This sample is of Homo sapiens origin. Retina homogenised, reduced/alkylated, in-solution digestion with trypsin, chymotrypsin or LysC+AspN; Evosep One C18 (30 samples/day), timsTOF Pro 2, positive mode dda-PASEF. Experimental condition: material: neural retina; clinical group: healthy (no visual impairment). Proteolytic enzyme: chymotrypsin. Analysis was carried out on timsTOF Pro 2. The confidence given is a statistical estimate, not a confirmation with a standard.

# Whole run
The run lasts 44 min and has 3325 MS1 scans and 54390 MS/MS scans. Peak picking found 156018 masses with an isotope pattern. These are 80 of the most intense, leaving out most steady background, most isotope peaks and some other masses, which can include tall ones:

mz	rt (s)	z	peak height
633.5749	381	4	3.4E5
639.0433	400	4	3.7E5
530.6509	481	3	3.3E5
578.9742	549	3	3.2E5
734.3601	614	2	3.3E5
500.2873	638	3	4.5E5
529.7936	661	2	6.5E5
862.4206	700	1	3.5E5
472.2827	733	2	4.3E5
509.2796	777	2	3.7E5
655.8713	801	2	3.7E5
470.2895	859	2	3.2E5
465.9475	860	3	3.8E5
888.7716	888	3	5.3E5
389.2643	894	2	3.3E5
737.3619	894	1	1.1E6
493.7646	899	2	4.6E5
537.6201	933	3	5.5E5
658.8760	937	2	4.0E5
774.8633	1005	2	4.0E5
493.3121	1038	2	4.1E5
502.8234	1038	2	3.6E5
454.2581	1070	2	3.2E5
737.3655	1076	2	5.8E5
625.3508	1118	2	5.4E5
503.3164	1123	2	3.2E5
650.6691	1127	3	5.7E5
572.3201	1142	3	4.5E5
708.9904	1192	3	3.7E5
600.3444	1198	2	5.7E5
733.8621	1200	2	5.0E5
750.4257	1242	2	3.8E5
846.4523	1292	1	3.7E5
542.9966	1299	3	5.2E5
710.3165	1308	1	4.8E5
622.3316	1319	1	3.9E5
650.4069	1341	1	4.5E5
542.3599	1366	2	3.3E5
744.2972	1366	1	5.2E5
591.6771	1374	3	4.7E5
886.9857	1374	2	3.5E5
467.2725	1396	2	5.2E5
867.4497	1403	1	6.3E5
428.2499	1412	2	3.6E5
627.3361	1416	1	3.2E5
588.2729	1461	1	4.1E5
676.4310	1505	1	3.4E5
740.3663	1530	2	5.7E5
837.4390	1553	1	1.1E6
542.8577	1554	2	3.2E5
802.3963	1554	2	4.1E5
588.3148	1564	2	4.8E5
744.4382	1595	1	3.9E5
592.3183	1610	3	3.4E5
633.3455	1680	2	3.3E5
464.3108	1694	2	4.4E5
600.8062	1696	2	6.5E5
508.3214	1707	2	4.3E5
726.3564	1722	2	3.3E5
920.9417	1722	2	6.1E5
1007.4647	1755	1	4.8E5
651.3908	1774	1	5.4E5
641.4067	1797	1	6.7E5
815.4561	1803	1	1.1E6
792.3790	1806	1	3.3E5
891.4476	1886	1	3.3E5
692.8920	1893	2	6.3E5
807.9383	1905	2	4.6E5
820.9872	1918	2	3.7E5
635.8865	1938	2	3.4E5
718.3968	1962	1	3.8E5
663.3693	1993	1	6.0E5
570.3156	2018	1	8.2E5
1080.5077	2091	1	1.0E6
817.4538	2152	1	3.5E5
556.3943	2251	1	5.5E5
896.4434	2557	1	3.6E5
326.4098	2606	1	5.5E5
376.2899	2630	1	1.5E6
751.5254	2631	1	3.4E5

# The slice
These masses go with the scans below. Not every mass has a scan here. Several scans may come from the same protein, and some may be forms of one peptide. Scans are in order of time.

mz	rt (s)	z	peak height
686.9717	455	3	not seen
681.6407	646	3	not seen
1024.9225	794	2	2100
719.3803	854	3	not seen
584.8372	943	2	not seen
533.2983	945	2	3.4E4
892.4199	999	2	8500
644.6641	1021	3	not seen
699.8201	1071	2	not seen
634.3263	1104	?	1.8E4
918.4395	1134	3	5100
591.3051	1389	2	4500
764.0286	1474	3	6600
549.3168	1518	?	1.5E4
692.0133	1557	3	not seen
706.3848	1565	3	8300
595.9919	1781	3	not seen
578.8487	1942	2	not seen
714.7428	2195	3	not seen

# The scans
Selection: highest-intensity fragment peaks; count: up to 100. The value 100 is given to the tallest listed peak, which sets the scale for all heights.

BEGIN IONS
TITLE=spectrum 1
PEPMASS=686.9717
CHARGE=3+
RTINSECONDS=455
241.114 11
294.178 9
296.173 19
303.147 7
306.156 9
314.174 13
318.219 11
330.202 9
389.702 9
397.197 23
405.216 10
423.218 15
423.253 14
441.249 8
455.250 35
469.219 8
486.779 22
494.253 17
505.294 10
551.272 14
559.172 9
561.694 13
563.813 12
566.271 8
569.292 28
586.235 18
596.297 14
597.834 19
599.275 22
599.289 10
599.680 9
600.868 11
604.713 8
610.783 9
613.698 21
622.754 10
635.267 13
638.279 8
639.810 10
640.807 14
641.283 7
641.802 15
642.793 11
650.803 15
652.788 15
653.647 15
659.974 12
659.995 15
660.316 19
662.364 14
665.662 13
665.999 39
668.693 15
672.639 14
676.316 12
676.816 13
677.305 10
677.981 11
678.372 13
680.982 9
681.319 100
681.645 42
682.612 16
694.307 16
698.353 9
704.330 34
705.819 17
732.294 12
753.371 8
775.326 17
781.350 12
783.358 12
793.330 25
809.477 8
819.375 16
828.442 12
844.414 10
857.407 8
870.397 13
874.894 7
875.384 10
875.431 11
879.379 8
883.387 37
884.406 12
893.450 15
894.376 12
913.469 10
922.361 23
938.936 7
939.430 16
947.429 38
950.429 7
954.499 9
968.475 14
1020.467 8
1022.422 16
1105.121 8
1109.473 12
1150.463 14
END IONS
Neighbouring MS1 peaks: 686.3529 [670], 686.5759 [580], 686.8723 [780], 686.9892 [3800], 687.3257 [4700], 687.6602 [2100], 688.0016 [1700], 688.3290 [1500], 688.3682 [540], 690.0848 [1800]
Peak labels:
y_4: 551.272
y_9++: 569.292
y_5-NH3: 635.267
b_12++: 639.810
precursor-H2O+++: 680.982
precursor-NH3+++: 681.319
precursor-NH3+++ M+1: 681.645
b_13++: 704.330
b_8-H2O: 775.326
y_6: 781.350
b_8: 793.330
b_16-NH3++: 874.894
b_16-NH3++ M+1: 875.384
b_16++: 883.387
a_9: 894.376
b_9: 922.361
b_17-NH3++: 938.936
b_17-NH3++ M+1: 939.430
b_17++: 947.429
y_8-H2O: 1020.467
b_11: 1150.463
Possible peptides: {"GSRGSC(cam)STEVEKETQEKM(ox)": "moderate, 75%"}
Source protein: V-type proton ATPase subunit G 1 (ATP6V1G1, O75348), if the peptide is right

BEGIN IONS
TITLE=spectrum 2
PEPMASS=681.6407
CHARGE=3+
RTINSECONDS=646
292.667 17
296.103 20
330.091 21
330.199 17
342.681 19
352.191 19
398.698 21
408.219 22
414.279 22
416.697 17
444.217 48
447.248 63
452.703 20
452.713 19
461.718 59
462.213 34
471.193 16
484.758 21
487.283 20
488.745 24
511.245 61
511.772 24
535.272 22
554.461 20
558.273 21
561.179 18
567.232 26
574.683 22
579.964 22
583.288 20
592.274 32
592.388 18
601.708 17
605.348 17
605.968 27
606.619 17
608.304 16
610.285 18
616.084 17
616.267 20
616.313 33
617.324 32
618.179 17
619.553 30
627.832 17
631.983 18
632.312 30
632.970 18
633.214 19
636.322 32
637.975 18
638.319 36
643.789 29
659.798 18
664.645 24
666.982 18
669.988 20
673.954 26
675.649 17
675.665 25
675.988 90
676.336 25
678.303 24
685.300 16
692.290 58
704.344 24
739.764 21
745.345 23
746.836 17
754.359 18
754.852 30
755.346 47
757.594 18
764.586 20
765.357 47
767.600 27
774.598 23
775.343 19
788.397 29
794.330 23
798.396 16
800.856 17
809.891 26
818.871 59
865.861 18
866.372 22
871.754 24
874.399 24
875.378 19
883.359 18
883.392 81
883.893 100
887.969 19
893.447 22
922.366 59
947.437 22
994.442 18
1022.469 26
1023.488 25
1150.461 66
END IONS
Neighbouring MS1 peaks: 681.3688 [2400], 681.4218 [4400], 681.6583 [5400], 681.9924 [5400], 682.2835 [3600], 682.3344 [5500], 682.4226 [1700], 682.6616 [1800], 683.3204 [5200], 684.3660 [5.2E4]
Peak labels:
b_9-H2O++: 452.703
b_10++: 511.245
y_4: 535.272
b_11-NH3++: 567.232
y_5: 636.322
precursor-H2O+++: 675.649
precursor-NH3+++: 675.988
y_11++: 676.336
b_7: 692.290
b_13++: 704.344
b_14++: 754.852
b_14++ M+1: 755.346
y_6: 765.357
b_8-H2O: 775.343
b_15-H2O++: 809.891
b_15++: 818.871
b_16-H2O++: 874.399
b_16++: 883.392
b_16++ M+1: 883.893
y_7: 893.447
b_9: 922.366
b_17++: 947.437
y_8: 1022.469
y_8 M+1: 1023.488
b_11: 1150.461
Possible peptides: {"GSRGSC(cam)STEVEKETQEKM": "very strong, 99%"}
Source protein: V-type proton ATPase subunit G 1 (ATP6V1G1, O75348)

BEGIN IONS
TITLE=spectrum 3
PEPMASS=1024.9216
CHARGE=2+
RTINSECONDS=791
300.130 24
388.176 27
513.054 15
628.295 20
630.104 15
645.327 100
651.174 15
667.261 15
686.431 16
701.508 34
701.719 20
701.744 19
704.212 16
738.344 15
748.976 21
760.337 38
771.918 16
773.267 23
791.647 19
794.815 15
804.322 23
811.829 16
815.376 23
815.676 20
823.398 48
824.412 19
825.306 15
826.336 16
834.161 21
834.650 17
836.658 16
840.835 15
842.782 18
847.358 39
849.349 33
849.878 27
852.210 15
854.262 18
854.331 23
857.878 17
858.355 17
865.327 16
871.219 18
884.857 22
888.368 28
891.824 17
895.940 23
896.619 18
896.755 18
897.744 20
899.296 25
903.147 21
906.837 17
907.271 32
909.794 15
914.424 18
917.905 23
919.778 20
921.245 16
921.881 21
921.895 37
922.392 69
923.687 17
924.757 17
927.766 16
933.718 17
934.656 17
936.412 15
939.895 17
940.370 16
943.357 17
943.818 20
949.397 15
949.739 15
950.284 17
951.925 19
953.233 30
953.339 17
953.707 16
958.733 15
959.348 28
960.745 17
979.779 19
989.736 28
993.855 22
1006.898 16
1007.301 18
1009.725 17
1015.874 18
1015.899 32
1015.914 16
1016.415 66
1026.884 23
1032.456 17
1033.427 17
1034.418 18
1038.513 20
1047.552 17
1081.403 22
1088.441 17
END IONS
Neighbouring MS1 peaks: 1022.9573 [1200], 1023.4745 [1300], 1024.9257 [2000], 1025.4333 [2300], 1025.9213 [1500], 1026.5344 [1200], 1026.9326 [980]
Peak labels:
y_7-NH3: 628.295
y_7: 645.327
y_8: 760.337
y_9: 847.358
b_19-NH3++: 849.349
b_19++: 857.878
b_9: 888.368
b_20++: 921.895
b_20++ M+1: 922.392
precursor-H2O++: 1015.914
precursor-NH3++: 1016.415
y_12: 1032.456
Possible peptides: {"GGGSEENKEEGGASDPAAAQGM": "moderate, 75%"}
Source protein: Complexin-4 (CPLX4, Q7Z7G2), if the peptide is right

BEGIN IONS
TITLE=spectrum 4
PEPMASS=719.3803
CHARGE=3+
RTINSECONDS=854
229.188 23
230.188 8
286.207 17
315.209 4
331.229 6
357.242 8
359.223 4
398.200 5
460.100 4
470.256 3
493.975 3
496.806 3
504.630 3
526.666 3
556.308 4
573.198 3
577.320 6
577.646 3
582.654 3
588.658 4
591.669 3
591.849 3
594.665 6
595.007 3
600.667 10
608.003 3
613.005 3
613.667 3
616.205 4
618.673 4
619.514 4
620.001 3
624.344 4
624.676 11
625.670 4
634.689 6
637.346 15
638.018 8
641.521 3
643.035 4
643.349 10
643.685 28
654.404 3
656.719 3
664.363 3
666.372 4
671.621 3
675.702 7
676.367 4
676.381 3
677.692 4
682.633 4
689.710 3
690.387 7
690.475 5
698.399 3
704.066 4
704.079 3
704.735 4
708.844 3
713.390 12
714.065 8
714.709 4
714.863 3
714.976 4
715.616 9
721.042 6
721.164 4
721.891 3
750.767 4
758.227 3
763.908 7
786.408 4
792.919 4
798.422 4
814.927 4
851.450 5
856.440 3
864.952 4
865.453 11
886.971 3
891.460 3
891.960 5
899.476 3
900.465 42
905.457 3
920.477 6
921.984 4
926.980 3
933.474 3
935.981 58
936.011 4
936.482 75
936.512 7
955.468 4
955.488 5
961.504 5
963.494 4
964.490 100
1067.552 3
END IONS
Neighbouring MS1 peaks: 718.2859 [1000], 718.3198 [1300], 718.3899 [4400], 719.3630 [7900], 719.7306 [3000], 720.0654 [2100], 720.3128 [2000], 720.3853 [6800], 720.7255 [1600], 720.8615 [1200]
Peak labels:
b_11++: 591.849
y_15++: 708.844
precursor-H2O+++: 713.390
b_15++: 763.908
y_9-H2O: 798.422
b_17-NH3++: 856.440
b_17++: 864.952
b_18-H2O++: 891.460
b_18-NH3++: 891.960
y_18++: 899.476
b_18++: 900.465
b_19-H2O++: 926.980
b_19++: 935.981
b_19++ M+1: 936.482
b_20-H2O++: 955.488
b_20++: 964.490
Possible peptides: {"STGLPKRNEAKTGADTTAAGPL": "moderate, 65%"}
Source protein: Polyglutamine-binding protein 1 (PQBP1, O60828), if the peptide is right

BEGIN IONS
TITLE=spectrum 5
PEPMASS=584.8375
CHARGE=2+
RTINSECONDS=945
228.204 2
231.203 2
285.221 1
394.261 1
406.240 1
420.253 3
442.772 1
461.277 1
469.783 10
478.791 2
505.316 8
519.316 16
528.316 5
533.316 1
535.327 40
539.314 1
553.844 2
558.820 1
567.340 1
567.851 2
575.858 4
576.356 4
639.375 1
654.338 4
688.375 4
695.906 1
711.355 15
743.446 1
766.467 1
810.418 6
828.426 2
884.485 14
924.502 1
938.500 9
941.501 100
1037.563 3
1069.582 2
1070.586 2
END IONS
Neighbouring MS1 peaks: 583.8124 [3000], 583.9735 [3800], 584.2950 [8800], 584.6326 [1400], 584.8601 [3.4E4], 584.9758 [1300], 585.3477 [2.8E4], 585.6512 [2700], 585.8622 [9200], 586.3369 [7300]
Peak labels:
y_6: 688.375
b_7: 766.467
y_8: 884.485
y_9-NH3: 924.502
b_9: 938.500
y_9: 941.501
b_10: 1037.563
y_10: 1069.582
y_10 M+1: 1070.586
Possible peptides: {"VKGPVREGDVL": "very strong, 99%"}
Source protein: Small ribosomal subunit protein eS28 (RPS28, P62857)

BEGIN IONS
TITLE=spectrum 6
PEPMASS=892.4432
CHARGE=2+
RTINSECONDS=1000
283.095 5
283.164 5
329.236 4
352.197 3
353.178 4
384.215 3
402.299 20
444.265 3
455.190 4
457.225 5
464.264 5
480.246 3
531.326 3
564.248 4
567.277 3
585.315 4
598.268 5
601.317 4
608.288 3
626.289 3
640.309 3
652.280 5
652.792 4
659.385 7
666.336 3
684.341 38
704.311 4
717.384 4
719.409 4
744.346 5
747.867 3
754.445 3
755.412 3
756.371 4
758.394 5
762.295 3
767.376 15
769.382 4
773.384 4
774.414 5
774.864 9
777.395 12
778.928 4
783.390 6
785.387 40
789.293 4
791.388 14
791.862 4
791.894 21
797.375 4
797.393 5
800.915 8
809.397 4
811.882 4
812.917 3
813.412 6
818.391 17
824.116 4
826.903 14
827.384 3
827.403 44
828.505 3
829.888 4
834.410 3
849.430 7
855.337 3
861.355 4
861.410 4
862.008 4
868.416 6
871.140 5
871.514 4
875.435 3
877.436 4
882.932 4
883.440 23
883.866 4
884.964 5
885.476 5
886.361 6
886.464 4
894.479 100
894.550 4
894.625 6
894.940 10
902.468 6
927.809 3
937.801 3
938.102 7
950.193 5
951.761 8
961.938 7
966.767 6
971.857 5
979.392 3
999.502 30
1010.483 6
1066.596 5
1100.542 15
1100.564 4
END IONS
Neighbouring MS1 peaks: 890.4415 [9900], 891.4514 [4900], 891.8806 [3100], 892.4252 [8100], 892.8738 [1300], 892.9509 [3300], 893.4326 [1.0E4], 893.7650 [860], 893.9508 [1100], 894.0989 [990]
Peak labels:
b_5: 457.225
y_5: 531.326
b_6-H2O: 567.277
y_6: 659.385
b_7-H2O: 666.336
b_7: 684.341
y_7-H2O: 756.371
b_8-H2O: 767.376
y_7: 774.414
b_8: 785.387
b_15++: 791.388
y_15-NH3++: 791.894
b_16-NH3++: 818.391
b_16++: 826.903
precursor-H2O++: 883.440
y_8: 902.468
y_9: 999.502
b_10: 1010.483
y_10: 1100.564
Possible peptides: {"SPGQSQVTPQDQEKAAL": "very strong, 99%"}
Source protein: Cleavage stimulation factor subunit 2 tau variant (CSTF2T, Q9H0L4)

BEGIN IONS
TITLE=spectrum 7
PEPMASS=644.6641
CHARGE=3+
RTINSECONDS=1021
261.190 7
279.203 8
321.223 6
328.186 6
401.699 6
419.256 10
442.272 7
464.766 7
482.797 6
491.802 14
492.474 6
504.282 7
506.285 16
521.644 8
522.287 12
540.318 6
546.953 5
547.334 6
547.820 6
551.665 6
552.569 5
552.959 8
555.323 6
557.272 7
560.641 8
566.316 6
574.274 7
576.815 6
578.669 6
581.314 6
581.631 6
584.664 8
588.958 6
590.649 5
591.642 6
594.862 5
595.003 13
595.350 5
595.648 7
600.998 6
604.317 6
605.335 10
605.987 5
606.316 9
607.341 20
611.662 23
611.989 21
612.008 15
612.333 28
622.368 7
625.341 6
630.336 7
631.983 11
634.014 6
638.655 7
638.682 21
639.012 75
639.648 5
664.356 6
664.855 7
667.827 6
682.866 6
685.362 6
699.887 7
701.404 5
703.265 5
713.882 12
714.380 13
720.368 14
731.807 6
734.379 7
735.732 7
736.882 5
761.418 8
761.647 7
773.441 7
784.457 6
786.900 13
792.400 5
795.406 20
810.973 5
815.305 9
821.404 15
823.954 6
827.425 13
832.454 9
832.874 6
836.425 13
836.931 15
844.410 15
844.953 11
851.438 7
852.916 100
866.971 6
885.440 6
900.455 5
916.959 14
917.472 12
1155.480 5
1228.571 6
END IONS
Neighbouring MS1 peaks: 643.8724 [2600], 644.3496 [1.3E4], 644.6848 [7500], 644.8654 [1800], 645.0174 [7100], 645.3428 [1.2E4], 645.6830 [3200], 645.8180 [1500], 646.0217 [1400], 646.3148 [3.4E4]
Peak labels:
b_4: 442.272
b_8-H2O++: 482.797
b_8++: 491.802
y_6: 605.335
precursor-H2O+++: 638.655
precursor-NH3+++: 639.012
b_11++: 664.356
b_11++ M+1: 664.855
y_12++: 667.827
b_12++: 713.882
b_12++ M+1: 714.380
y_7: 720.368
y_13-H2O++: 736.882
b_6: 784.457
y_14-NH3++: 786.900
b_14-NH3++: 792.400
y_14++: 795.406
y_8: 821.404
b_15-H2O++: 827.425
b_15++: 836.425
b_15++ M+1: 836.931
y_15-NH3++: 844.410
y_15++: 852.916
b_16++: 900.455
y_16++: 916.959
y_16++ M+1: 917.472
Possible peptides: {"VKDVRWPTETDVSSAKN": "very strong, 99%"}
Source protein: Microtubule-associated protein 4 (MAP4, P27816)

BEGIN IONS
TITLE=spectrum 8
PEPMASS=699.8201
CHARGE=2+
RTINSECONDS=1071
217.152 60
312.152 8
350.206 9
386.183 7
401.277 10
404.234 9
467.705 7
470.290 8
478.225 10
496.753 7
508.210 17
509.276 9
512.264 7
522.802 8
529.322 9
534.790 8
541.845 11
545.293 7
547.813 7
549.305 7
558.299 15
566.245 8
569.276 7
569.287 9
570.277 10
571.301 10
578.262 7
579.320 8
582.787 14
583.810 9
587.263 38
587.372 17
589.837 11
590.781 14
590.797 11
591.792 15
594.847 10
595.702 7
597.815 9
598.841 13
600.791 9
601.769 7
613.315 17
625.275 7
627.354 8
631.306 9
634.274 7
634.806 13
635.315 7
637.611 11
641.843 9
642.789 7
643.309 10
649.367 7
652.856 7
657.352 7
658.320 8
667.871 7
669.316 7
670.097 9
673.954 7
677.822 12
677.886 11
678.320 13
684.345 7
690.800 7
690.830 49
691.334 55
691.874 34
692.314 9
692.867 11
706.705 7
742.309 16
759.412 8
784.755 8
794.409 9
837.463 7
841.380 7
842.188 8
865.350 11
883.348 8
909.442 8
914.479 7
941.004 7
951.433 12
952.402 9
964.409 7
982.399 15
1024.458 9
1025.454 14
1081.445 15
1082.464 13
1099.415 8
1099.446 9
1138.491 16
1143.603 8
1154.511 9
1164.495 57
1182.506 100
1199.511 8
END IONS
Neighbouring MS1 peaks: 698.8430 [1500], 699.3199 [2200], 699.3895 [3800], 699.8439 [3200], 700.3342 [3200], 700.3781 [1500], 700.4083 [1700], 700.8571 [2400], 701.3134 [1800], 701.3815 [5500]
Peak labels:
b_5: 558.299
b_11-H2O++: 582.787
y_11-H2O++: 590.781
b_11++: 591.792
b_12-H2O++: 631.306
y_12-H2O++: 634.274
y_12++: 643.309
b_6: 657.352
precursor-H2O++: 690.830
precursor-NH3++: 691.334
y_7: 742.309
b_7: 794.409
y_8: 841.380
b_8: 909.442
y_9-H2O: 952.402
b_9: 1024.458
y_10-H2O: 1081.445
y_10-H2O M+1: 1082.464
y_10: 1099.446
b_11-H2O: 1164.495
b_11: 1182.506
Possible peptides: {"ISVEEVHDDGTPT": "very strong, 99%"}
Source protein: 26S proteasome non-ATPase regulatory subunit 7 (PSMD7, P51665)

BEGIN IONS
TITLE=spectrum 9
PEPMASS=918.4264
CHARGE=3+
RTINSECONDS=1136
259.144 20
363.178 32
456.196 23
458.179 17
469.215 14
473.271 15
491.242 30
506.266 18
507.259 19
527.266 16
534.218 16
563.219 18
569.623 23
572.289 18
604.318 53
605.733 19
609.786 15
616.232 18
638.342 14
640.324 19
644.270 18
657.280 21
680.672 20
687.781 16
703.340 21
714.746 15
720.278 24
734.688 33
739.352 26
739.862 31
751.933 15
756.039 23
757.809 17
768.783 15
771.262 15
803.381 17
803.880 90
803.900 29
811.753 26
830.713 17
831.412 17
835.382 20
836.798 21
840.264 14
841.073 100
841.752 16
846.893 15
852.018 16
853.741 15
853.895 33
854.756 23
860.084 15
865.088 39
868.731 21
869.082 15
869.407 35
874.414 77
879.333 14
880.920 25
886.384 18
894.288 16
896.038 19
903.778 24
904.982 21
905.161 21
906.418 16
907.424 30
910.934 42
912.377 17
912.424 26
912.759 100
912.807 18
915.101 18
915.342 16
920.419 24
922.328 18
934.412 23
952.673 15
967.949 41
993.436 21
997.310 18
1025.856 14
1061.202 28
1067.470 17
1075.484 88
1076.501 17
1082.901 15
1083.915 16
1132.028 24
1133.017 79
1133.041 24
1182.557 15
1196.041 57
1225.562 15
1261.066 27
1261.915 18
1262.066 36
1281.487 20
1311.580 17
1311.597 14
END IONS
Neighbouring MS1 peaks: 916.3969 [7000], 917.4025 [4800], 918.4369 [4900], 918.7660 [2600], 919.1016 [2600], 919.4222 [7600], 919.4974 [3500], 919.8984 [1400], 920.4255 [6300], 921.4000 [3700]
Peak labels:
b_15++: 739.352
b_15++ M+1: 739.862
b_16++: 803.381
b_17++: 853.895
y_15++: 880.920
precursor-H2O+++: 912.424
precursor-NH3+++: 912.759
y_8: 934.412
b_19++: 967.949
b_11: 993.436
y_20++: 1067.470
b_21++: 1075.484
b_22++: 1132.028
b_23++: 1196.041
y_25-NH3++: 1311.597
Possible peptides: {"NGHPTLSGGGDQREAQTLDSQIQETN": "strong, 90%"}
Source protein: a variant or close relative of Microtubule-associated protein 4 (MAP4, P27816)

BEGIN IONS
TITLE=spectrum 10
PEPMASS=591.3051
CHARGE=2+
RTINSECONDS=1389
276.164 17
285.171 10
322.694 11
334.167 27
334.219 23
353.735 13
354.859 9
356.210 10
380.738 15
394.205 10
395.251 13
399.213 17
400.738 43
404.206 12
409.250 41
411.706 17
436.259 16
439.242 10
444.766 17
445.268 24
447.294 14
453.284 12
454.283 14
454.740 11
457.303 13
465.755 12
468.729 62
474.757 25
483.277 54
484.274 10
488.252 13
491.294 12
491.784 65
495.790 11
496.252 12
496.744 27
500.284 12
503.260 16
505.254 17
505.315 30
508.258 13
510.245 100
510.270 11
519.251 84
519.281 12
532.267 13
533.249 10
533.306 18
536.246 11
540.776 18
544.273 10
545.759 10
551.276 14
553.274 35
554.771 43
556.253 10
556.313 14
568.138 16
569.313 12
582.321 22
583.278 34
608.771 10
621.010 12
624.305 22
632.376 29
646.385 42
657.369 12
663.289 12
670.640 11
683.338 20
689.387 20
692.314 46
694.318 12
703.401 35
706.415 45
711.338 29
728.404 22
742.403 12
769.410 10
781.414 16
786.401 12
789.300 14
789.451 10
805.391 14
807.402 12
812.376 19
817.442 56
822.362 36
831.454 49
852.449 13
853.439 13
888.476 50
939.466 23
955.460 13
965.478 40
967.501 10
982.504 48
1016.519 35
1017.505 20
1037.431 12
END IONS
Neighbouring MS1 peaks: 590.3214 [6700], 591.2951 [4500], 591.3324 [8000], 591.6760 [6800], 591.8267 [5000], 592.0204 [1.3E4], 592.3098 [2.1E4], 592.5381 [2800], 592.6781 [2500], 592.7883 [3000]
Peak labels:
b_6: 533.306
y_5: 536.246
precursor-H2O++: 582.321
b_7: 646.385
b_8: 703.401
y_7: 786.401
b_9: 831.454
b_10: 888.476
y_9-NH3: 965.478
y_9: 982.504
b_11: 1016.519
b_11 M+1: 1017.505
Possible peptides: {"AGAPVHLGQGQF": "very strong, 99%"}
Source protein: Nestin (NES, P48681)

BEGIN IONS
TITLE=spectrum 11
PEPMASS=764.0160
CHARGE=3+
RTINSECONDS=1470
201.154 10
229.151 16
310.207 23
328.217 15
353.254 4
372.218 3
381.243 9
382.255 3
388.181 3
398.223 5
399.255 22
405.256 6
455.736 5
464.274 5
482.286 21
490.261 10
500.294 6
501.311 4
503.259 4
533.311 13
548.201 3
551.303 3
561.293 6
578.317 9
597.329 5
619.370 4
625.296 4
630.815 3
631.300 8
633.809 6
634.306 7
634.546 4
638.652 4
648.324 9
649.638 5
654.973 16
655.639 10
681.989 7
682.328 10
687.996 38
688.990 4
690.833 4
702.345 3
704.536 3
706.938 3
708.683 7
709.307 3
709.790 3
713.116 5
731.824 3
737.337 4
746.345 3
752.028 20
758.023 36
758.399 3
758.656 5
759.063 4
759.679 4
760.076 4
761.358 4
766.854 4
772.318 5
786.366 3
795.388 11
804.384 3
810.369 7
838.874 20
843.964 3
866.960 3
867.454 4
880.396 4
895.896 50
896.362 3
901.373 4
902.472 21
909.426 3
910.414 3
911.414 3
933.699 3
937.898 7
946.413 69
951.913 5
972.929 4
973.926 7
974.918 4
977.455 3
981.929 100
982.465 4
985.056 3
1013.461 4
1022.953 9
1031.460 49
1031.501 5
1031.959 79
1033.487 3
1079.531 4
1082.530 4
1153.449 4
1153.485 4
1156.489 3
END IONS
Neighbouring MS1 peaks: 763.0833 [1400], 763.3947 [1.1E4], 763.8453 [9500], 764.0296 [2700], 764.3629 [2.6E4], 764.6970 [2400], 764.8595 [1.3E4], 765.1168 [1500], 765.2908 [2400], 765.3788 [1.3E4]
Peak labels:
y_11-NH3++: 625.296
y_5-NH3: 631.300
y_11++: 633.809
y_11++ M+1: 634.306
y_5: 648.324
b_14-NH3++: 682.328
b_14++: 690.833
y_12++: 702.345
precursor-H2O+++: 758.023
b_8: 786.366
y_6: 795.388
y_14++: 810.369
y_15++: 838.874
y_16++: 895.896
y_7: 910.414
y_7 M+1: 911.414
y_17-NH3++: 937.898
y_17++: 946.413
y_18-H2O++: 972.929
y_18++: 981.929
y_19-NH3++: 1022.953
y_19++: 1031.460
y_19++ M+1: 1031.959
y_10: 1153.485
Possible peptides: {"EVVATNGDTHLGGEDFDQRVM": "very strong, 99%"}
Source protein: Endoplasmic reticulum chaperone BiP (HSPA5, P11021)

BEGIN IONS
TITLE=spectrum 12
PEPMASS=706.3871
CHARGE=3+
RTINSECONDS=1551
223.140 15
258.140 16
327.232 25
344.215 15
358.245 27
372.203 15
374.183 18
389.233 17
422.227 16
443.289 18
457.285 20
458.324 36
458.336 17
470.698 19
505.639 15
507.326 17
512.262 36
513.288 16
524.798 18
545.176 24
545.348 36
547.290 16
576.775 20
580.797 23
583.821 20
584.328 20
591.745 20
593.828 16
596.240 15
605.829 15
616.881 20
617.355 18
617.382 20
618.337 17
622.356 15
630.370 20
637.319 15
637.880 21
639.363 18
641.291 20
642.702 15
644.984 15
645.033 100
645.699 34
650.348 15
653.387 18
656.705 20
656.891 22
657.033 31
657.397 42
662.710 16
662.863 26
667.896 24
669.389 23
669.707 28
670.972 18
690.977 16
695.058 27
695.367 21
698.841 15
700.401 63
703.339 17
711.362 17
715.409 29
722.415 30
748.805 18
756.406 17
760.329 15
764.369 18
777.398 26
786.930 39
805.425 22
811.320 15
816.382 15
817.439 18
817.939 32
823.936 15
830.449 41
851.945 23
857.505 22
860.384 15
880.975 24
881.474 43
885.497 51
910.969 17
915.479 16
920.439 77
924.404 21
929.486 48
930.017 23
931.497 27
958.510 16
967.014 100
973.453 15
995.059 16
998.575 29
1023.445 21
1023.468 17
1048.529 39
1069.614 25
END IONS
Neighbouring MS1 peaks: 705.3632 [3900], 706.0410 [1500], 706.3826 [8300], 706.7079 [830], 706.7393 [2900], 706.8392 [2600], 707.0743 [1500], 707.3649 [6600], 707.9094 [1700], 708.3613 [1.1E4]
Peak labels:
y_3-NH3: 344.215
y_5: 545.348
b_13++: 656.891
precursor-H2O+++: 700.401
b_7: 715.409
b_14++: 722.415
b_15++: 786.930
y_7: 805.425
b_16++: 830.449
a_9: 857.505
y_16++: 880.975
y_16++ M+1: 881.474
b_9: 885.497
y_8: 920.439
b_18++: 929.486
y_17++: 931.497
y_18-NH3++: 958.510
y_18++: 967.014
b_10: 998.575
y_9: 1048.529
b_11: 1069.614
Possible peptides: {"ALATKTEVALAKDMESPTKL": "very strong, 99%"}
Source protein: Microtubule-associated protein 4 (MAP4, P27816)

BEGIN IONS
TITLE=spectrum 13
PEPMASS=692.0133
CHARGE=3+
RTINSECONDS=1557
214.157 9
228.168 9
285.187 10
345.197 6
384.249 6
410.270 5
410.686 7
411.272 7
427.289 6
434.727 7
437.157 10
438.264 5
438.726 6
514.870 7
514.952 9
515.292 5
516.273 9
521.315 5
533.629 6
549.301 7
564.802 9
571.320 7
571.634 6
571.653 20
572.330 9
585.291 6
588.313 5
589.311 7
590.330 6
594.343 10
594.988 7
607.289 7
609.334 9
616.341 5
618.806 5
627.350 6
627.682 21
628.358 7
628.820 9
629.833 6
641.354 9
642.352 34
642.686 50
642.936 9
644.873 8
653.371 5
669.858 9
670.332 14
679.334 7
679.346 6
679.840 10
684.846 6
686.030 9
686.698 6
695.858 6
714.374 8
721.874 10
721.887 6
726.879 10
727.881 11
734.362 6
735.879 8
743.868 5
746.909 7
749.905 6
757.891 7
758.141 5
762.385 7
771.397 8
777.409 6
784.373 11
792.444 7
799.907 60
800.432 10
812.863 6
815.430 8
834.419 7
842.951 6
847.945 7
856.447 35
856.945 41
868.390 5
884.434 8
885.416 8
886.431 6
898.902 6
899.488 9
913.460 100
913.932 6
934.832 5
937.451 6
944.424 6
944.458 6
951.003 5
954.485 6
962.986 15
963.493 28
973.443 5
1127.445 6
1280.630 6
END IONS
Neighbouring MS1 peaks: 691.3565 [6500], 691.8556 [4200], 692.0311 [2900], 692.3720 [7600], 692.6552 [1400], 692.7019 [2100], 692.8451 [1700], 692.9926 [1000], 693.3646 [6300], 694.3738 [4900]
Peak labels:
y_5-NH3: 516.273
b_10++: 564.802
b_5: 585.291
b_12++: 628.820
b_13-H2O++: 670.332
b_13++: 679.334
b_13++ M+1: 679.840
precursor-H2O+++: 686.030
b_14-H2O++: 726.879
b_14++: 735.879
b_15-H2O++: 762.385
b_15++: 771.397
b_7: 784.373
b_16++: 799.907
y_8-H2O: 800.432
b_17-NH3++: 847.945
b_17++: 856.447
b_17++ M+1: 856.945
b_8-NH3: 868.390
b_8: 885.416
b_8 M+1: 886.431
b_18++: 913.460
b_19-NH3++: 954.485
b_19++: 962.986
b_19++ M+1: 963.493
Possible peptides: {"NDAQRQATKDAGTIAGLNVM": "very strong, 99%"}
Source protein: Endoplasmic reticulum chaperone BiP (HSPA5, P11021)

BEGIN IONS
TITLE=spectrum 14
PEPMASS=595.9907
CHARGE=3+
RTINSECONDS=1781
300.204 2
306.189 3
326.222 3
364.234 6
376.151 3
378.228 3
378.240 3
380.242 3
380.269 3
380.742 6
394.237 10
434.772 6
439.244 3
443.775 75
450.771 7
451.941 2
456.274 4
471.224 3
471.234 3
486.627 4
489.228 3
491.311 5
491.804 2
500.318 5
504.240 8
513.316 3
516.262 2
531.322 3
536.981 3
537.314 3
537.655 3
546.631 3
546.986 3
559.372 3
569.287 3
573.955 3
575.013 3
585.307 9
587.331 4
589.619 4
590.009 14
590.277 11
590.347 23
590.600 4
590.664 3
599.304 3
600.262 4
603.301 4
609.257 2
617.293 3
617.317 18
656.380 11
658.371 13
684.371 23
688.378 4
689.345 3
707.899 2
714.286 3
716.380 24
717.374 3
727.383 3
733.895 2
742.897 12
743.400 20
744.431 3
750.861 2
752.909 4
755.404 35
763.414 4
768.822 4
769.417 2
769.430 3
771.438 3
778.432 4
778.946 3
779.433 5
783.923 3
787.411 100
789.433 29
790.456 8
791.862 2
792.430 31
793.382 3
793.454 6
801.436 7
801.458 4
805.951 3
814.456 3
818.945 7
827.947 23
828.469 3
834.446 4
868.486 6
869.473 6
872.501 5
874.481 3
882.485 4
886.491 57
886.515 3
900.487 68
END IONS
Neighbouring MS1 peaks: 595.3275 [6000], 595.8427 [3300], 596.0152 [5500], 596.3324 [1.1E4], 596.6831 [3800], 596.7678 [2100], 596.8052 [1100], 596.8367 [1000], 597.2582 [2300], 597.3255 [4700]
Peak labels:
int MELP: 471.234
precursor-H2O+++: 590.009
precursor-H2O+++ M+1: 590.347
b_6: 658.371
int PTEKEV: 684.371
y_6: 688.378
b_13-H2O++: 733.895
b_13++: 742.897
y_13-NH3++: 743.400
b_7-H2O: 769.417
y_7-H2O: 771.438
b_14-NH3++: 783.923
b_7: 787.411
y_7: 789.433
b_14++: 792.430
y_14++: 801.436
b_15-H2O++: 818.945
b_15++: 827.947
y_8-H2O: 868.486
y_8-NH3: 869.473
a_8: 872.501
b_8-H2O: 882.485
y_8: 886.491
b_8: 900.487
Possible peptides: {"ALVKDMELPTEKEVAL": "very strong, 99%"}
Source protein: Microtubule-associated protein 4 (MAP4, P27816)

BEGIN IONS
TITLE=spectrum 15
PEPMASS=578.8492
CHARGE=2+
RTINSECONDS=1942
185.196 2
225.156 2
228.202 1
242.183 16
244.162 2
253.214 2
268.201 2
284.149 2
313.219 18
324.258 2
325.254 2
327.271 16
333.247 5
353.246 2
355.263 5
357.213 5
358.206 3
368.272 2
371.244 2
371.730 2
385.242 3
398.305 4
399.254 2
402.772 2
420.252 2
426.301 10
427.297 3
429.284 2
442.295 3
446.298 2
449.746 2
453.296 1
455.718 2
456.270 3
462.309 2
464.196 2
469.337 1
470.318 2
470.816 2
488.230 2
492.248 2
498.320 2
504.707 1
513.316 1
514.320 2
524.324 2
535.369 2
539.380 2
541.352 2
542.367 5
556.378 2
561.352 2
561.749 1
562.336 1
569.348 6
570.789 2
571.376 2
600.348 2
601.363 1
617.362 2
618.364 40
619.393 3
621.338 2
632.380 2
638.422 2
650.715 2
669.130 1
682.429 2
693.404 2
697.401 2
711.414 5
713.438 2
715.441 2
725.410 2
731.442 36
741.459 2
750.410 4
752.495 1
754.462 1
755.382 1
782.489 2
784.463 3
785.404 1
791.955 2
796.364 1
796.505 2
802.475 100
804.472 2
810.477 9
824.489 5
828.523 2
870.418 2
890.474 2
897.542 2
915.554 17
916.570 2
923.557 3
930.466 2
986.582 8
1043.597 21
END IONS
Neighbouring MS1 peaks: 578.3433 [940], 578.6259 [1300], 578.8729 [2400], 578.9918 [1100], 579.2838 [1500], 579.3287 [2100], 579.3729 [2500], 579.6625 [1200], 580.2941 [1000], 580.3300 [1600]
Peak labels:
y_7-H2O++: 357.213
y_4-NH3: 429.284
y_4: 446.298
y_11-H2O++: 513.316
y_6-H2O: 600.348
y_6: 618.364
b_8-H2O: 693.404
b_8: 711.414
y_7-H2O: 713.438
y_7: 731.442
y_8-H2O: 784.463
a_9: 796.505
y_8: 802.475
b_9: 824.489
y_9-H2O: 897.542
y_9: 915.554
y_9 M+1: 916.570
b_10: 923.557
y_10: 986.582
y_11: 1043.597
Possible peptides: {"IGAIAIGDLVKS": "very strong, 99%"}
Source protein: T-complex protein 1 subunit beta (CCT2, P78371)

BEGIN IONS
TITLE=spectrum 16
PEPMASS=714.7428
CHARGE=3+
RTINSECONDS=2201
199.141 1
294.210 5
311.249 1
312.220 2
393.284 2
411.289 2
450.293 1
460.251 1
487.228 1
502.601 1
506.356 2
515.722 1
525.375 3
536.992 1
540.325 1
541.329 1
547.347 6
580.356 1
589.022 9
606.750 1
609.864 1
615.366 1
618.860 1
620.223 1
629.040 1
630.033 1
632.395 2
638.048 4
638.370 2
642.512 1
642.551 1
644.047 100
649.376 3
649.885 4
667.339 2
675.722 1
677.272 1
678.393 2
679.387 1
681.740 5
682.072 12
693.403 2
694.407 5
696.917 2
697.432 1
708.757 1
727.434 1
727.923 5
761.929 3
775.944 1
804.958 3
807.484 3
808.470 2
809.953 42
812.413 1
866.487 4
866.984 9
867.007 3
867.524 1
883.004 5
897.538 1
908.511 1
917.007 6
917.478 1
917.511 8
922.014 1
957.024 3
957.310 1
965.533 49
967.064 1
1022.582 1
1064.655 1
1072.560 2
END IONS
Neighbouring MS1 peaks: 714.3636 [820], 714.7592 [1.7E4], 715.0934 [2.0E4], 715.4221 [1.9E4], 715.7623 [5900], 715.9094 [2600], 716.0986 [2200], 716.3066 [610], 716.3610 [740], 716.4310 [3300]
Peak labels:
b_5-H2O: 506.356
y_5: 547.347
y_11++: 632.395
int PTIPEE: 667.339
y_6: 694.407
y_12++: 696.917
precursor-H2O+++: 708.757
y_7: 807.484
y_14++: 809.953
y_15++: 866.487
y_15++ M+1: 866.984
y_16-NH3++: 908.511
y_16++: 917.007
y_16++ M+1: 917.511
y_17-NH3++: 957.024
y_17++: 965.533
Possible peptides: {"VLPTIPEEEAKKLFPKGVF": "strong, 90%"}
Source protein: Peroxiredoxin-6 (PRDX6, P30041)

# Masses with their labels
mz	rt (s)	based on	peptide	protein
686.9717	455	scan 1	GSRGSC(cam)STEVEKETQEKM(ox) (uncertain)	ATP6V1G1, if the peptide is right
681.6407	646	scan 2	GSRGSC(cam)STEVEKETQEKM	ATP6V1G1
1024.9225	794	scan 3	GGGSEENKEEGGASDPAAAQGM (uncertain)	CPLX4, if the peptide is right
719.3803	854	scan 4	STGLPKRNEAKTGADTTAAGPL (uncertain)	PQBP1, if the peptide is right
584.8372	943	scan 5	VKGPVREGDVL	RPS28
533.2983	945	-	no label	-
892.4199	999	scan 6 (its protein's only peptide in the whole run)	SPGQSQVTPQDQEKAAL	CSTF2T (rests on one peptide)
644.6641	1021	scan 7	VKDVRWPTETDVSSAKN	MAP4
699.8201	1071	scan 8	ISVEEVHDDGTPT	PSMD7
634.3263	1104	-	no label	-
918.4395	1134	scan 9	NGHPTLSGGGDQREAQTLDSQIQETN	a variant or close relative of MAP4
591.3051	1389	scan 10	AGAPVHLGQGQF	NES
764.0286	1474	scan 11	EVVATNGDTHLGGEDFDQRVM	HSPA5
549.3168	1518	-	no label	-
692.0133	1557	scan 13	NDAQRQATKDAGTIAGLNVM	HSPA5
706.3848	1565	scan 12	ALATKTEVALAKDMESPTKL	MAP4
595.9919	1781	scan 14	ALVKDMELPTEKEVAL	MAP4
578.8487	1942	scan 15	IGAIAIGDLVKS	CCT2
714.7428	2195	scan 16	VLPTIPEEEAKKLFPKGVF	PRDX6

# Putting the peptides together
- Scans 7, 9, 12 and 14: 4 peptides of Microtubule-associated protein 4 (MAP4, P27816) or of its close relatives.
- Scans 11 and 13: 2 peptides of Endoplasmic reticulum chaperone BiP (HSPA5, P11021). These scans cover residues 177-196 and 243-263 of its 654 residues.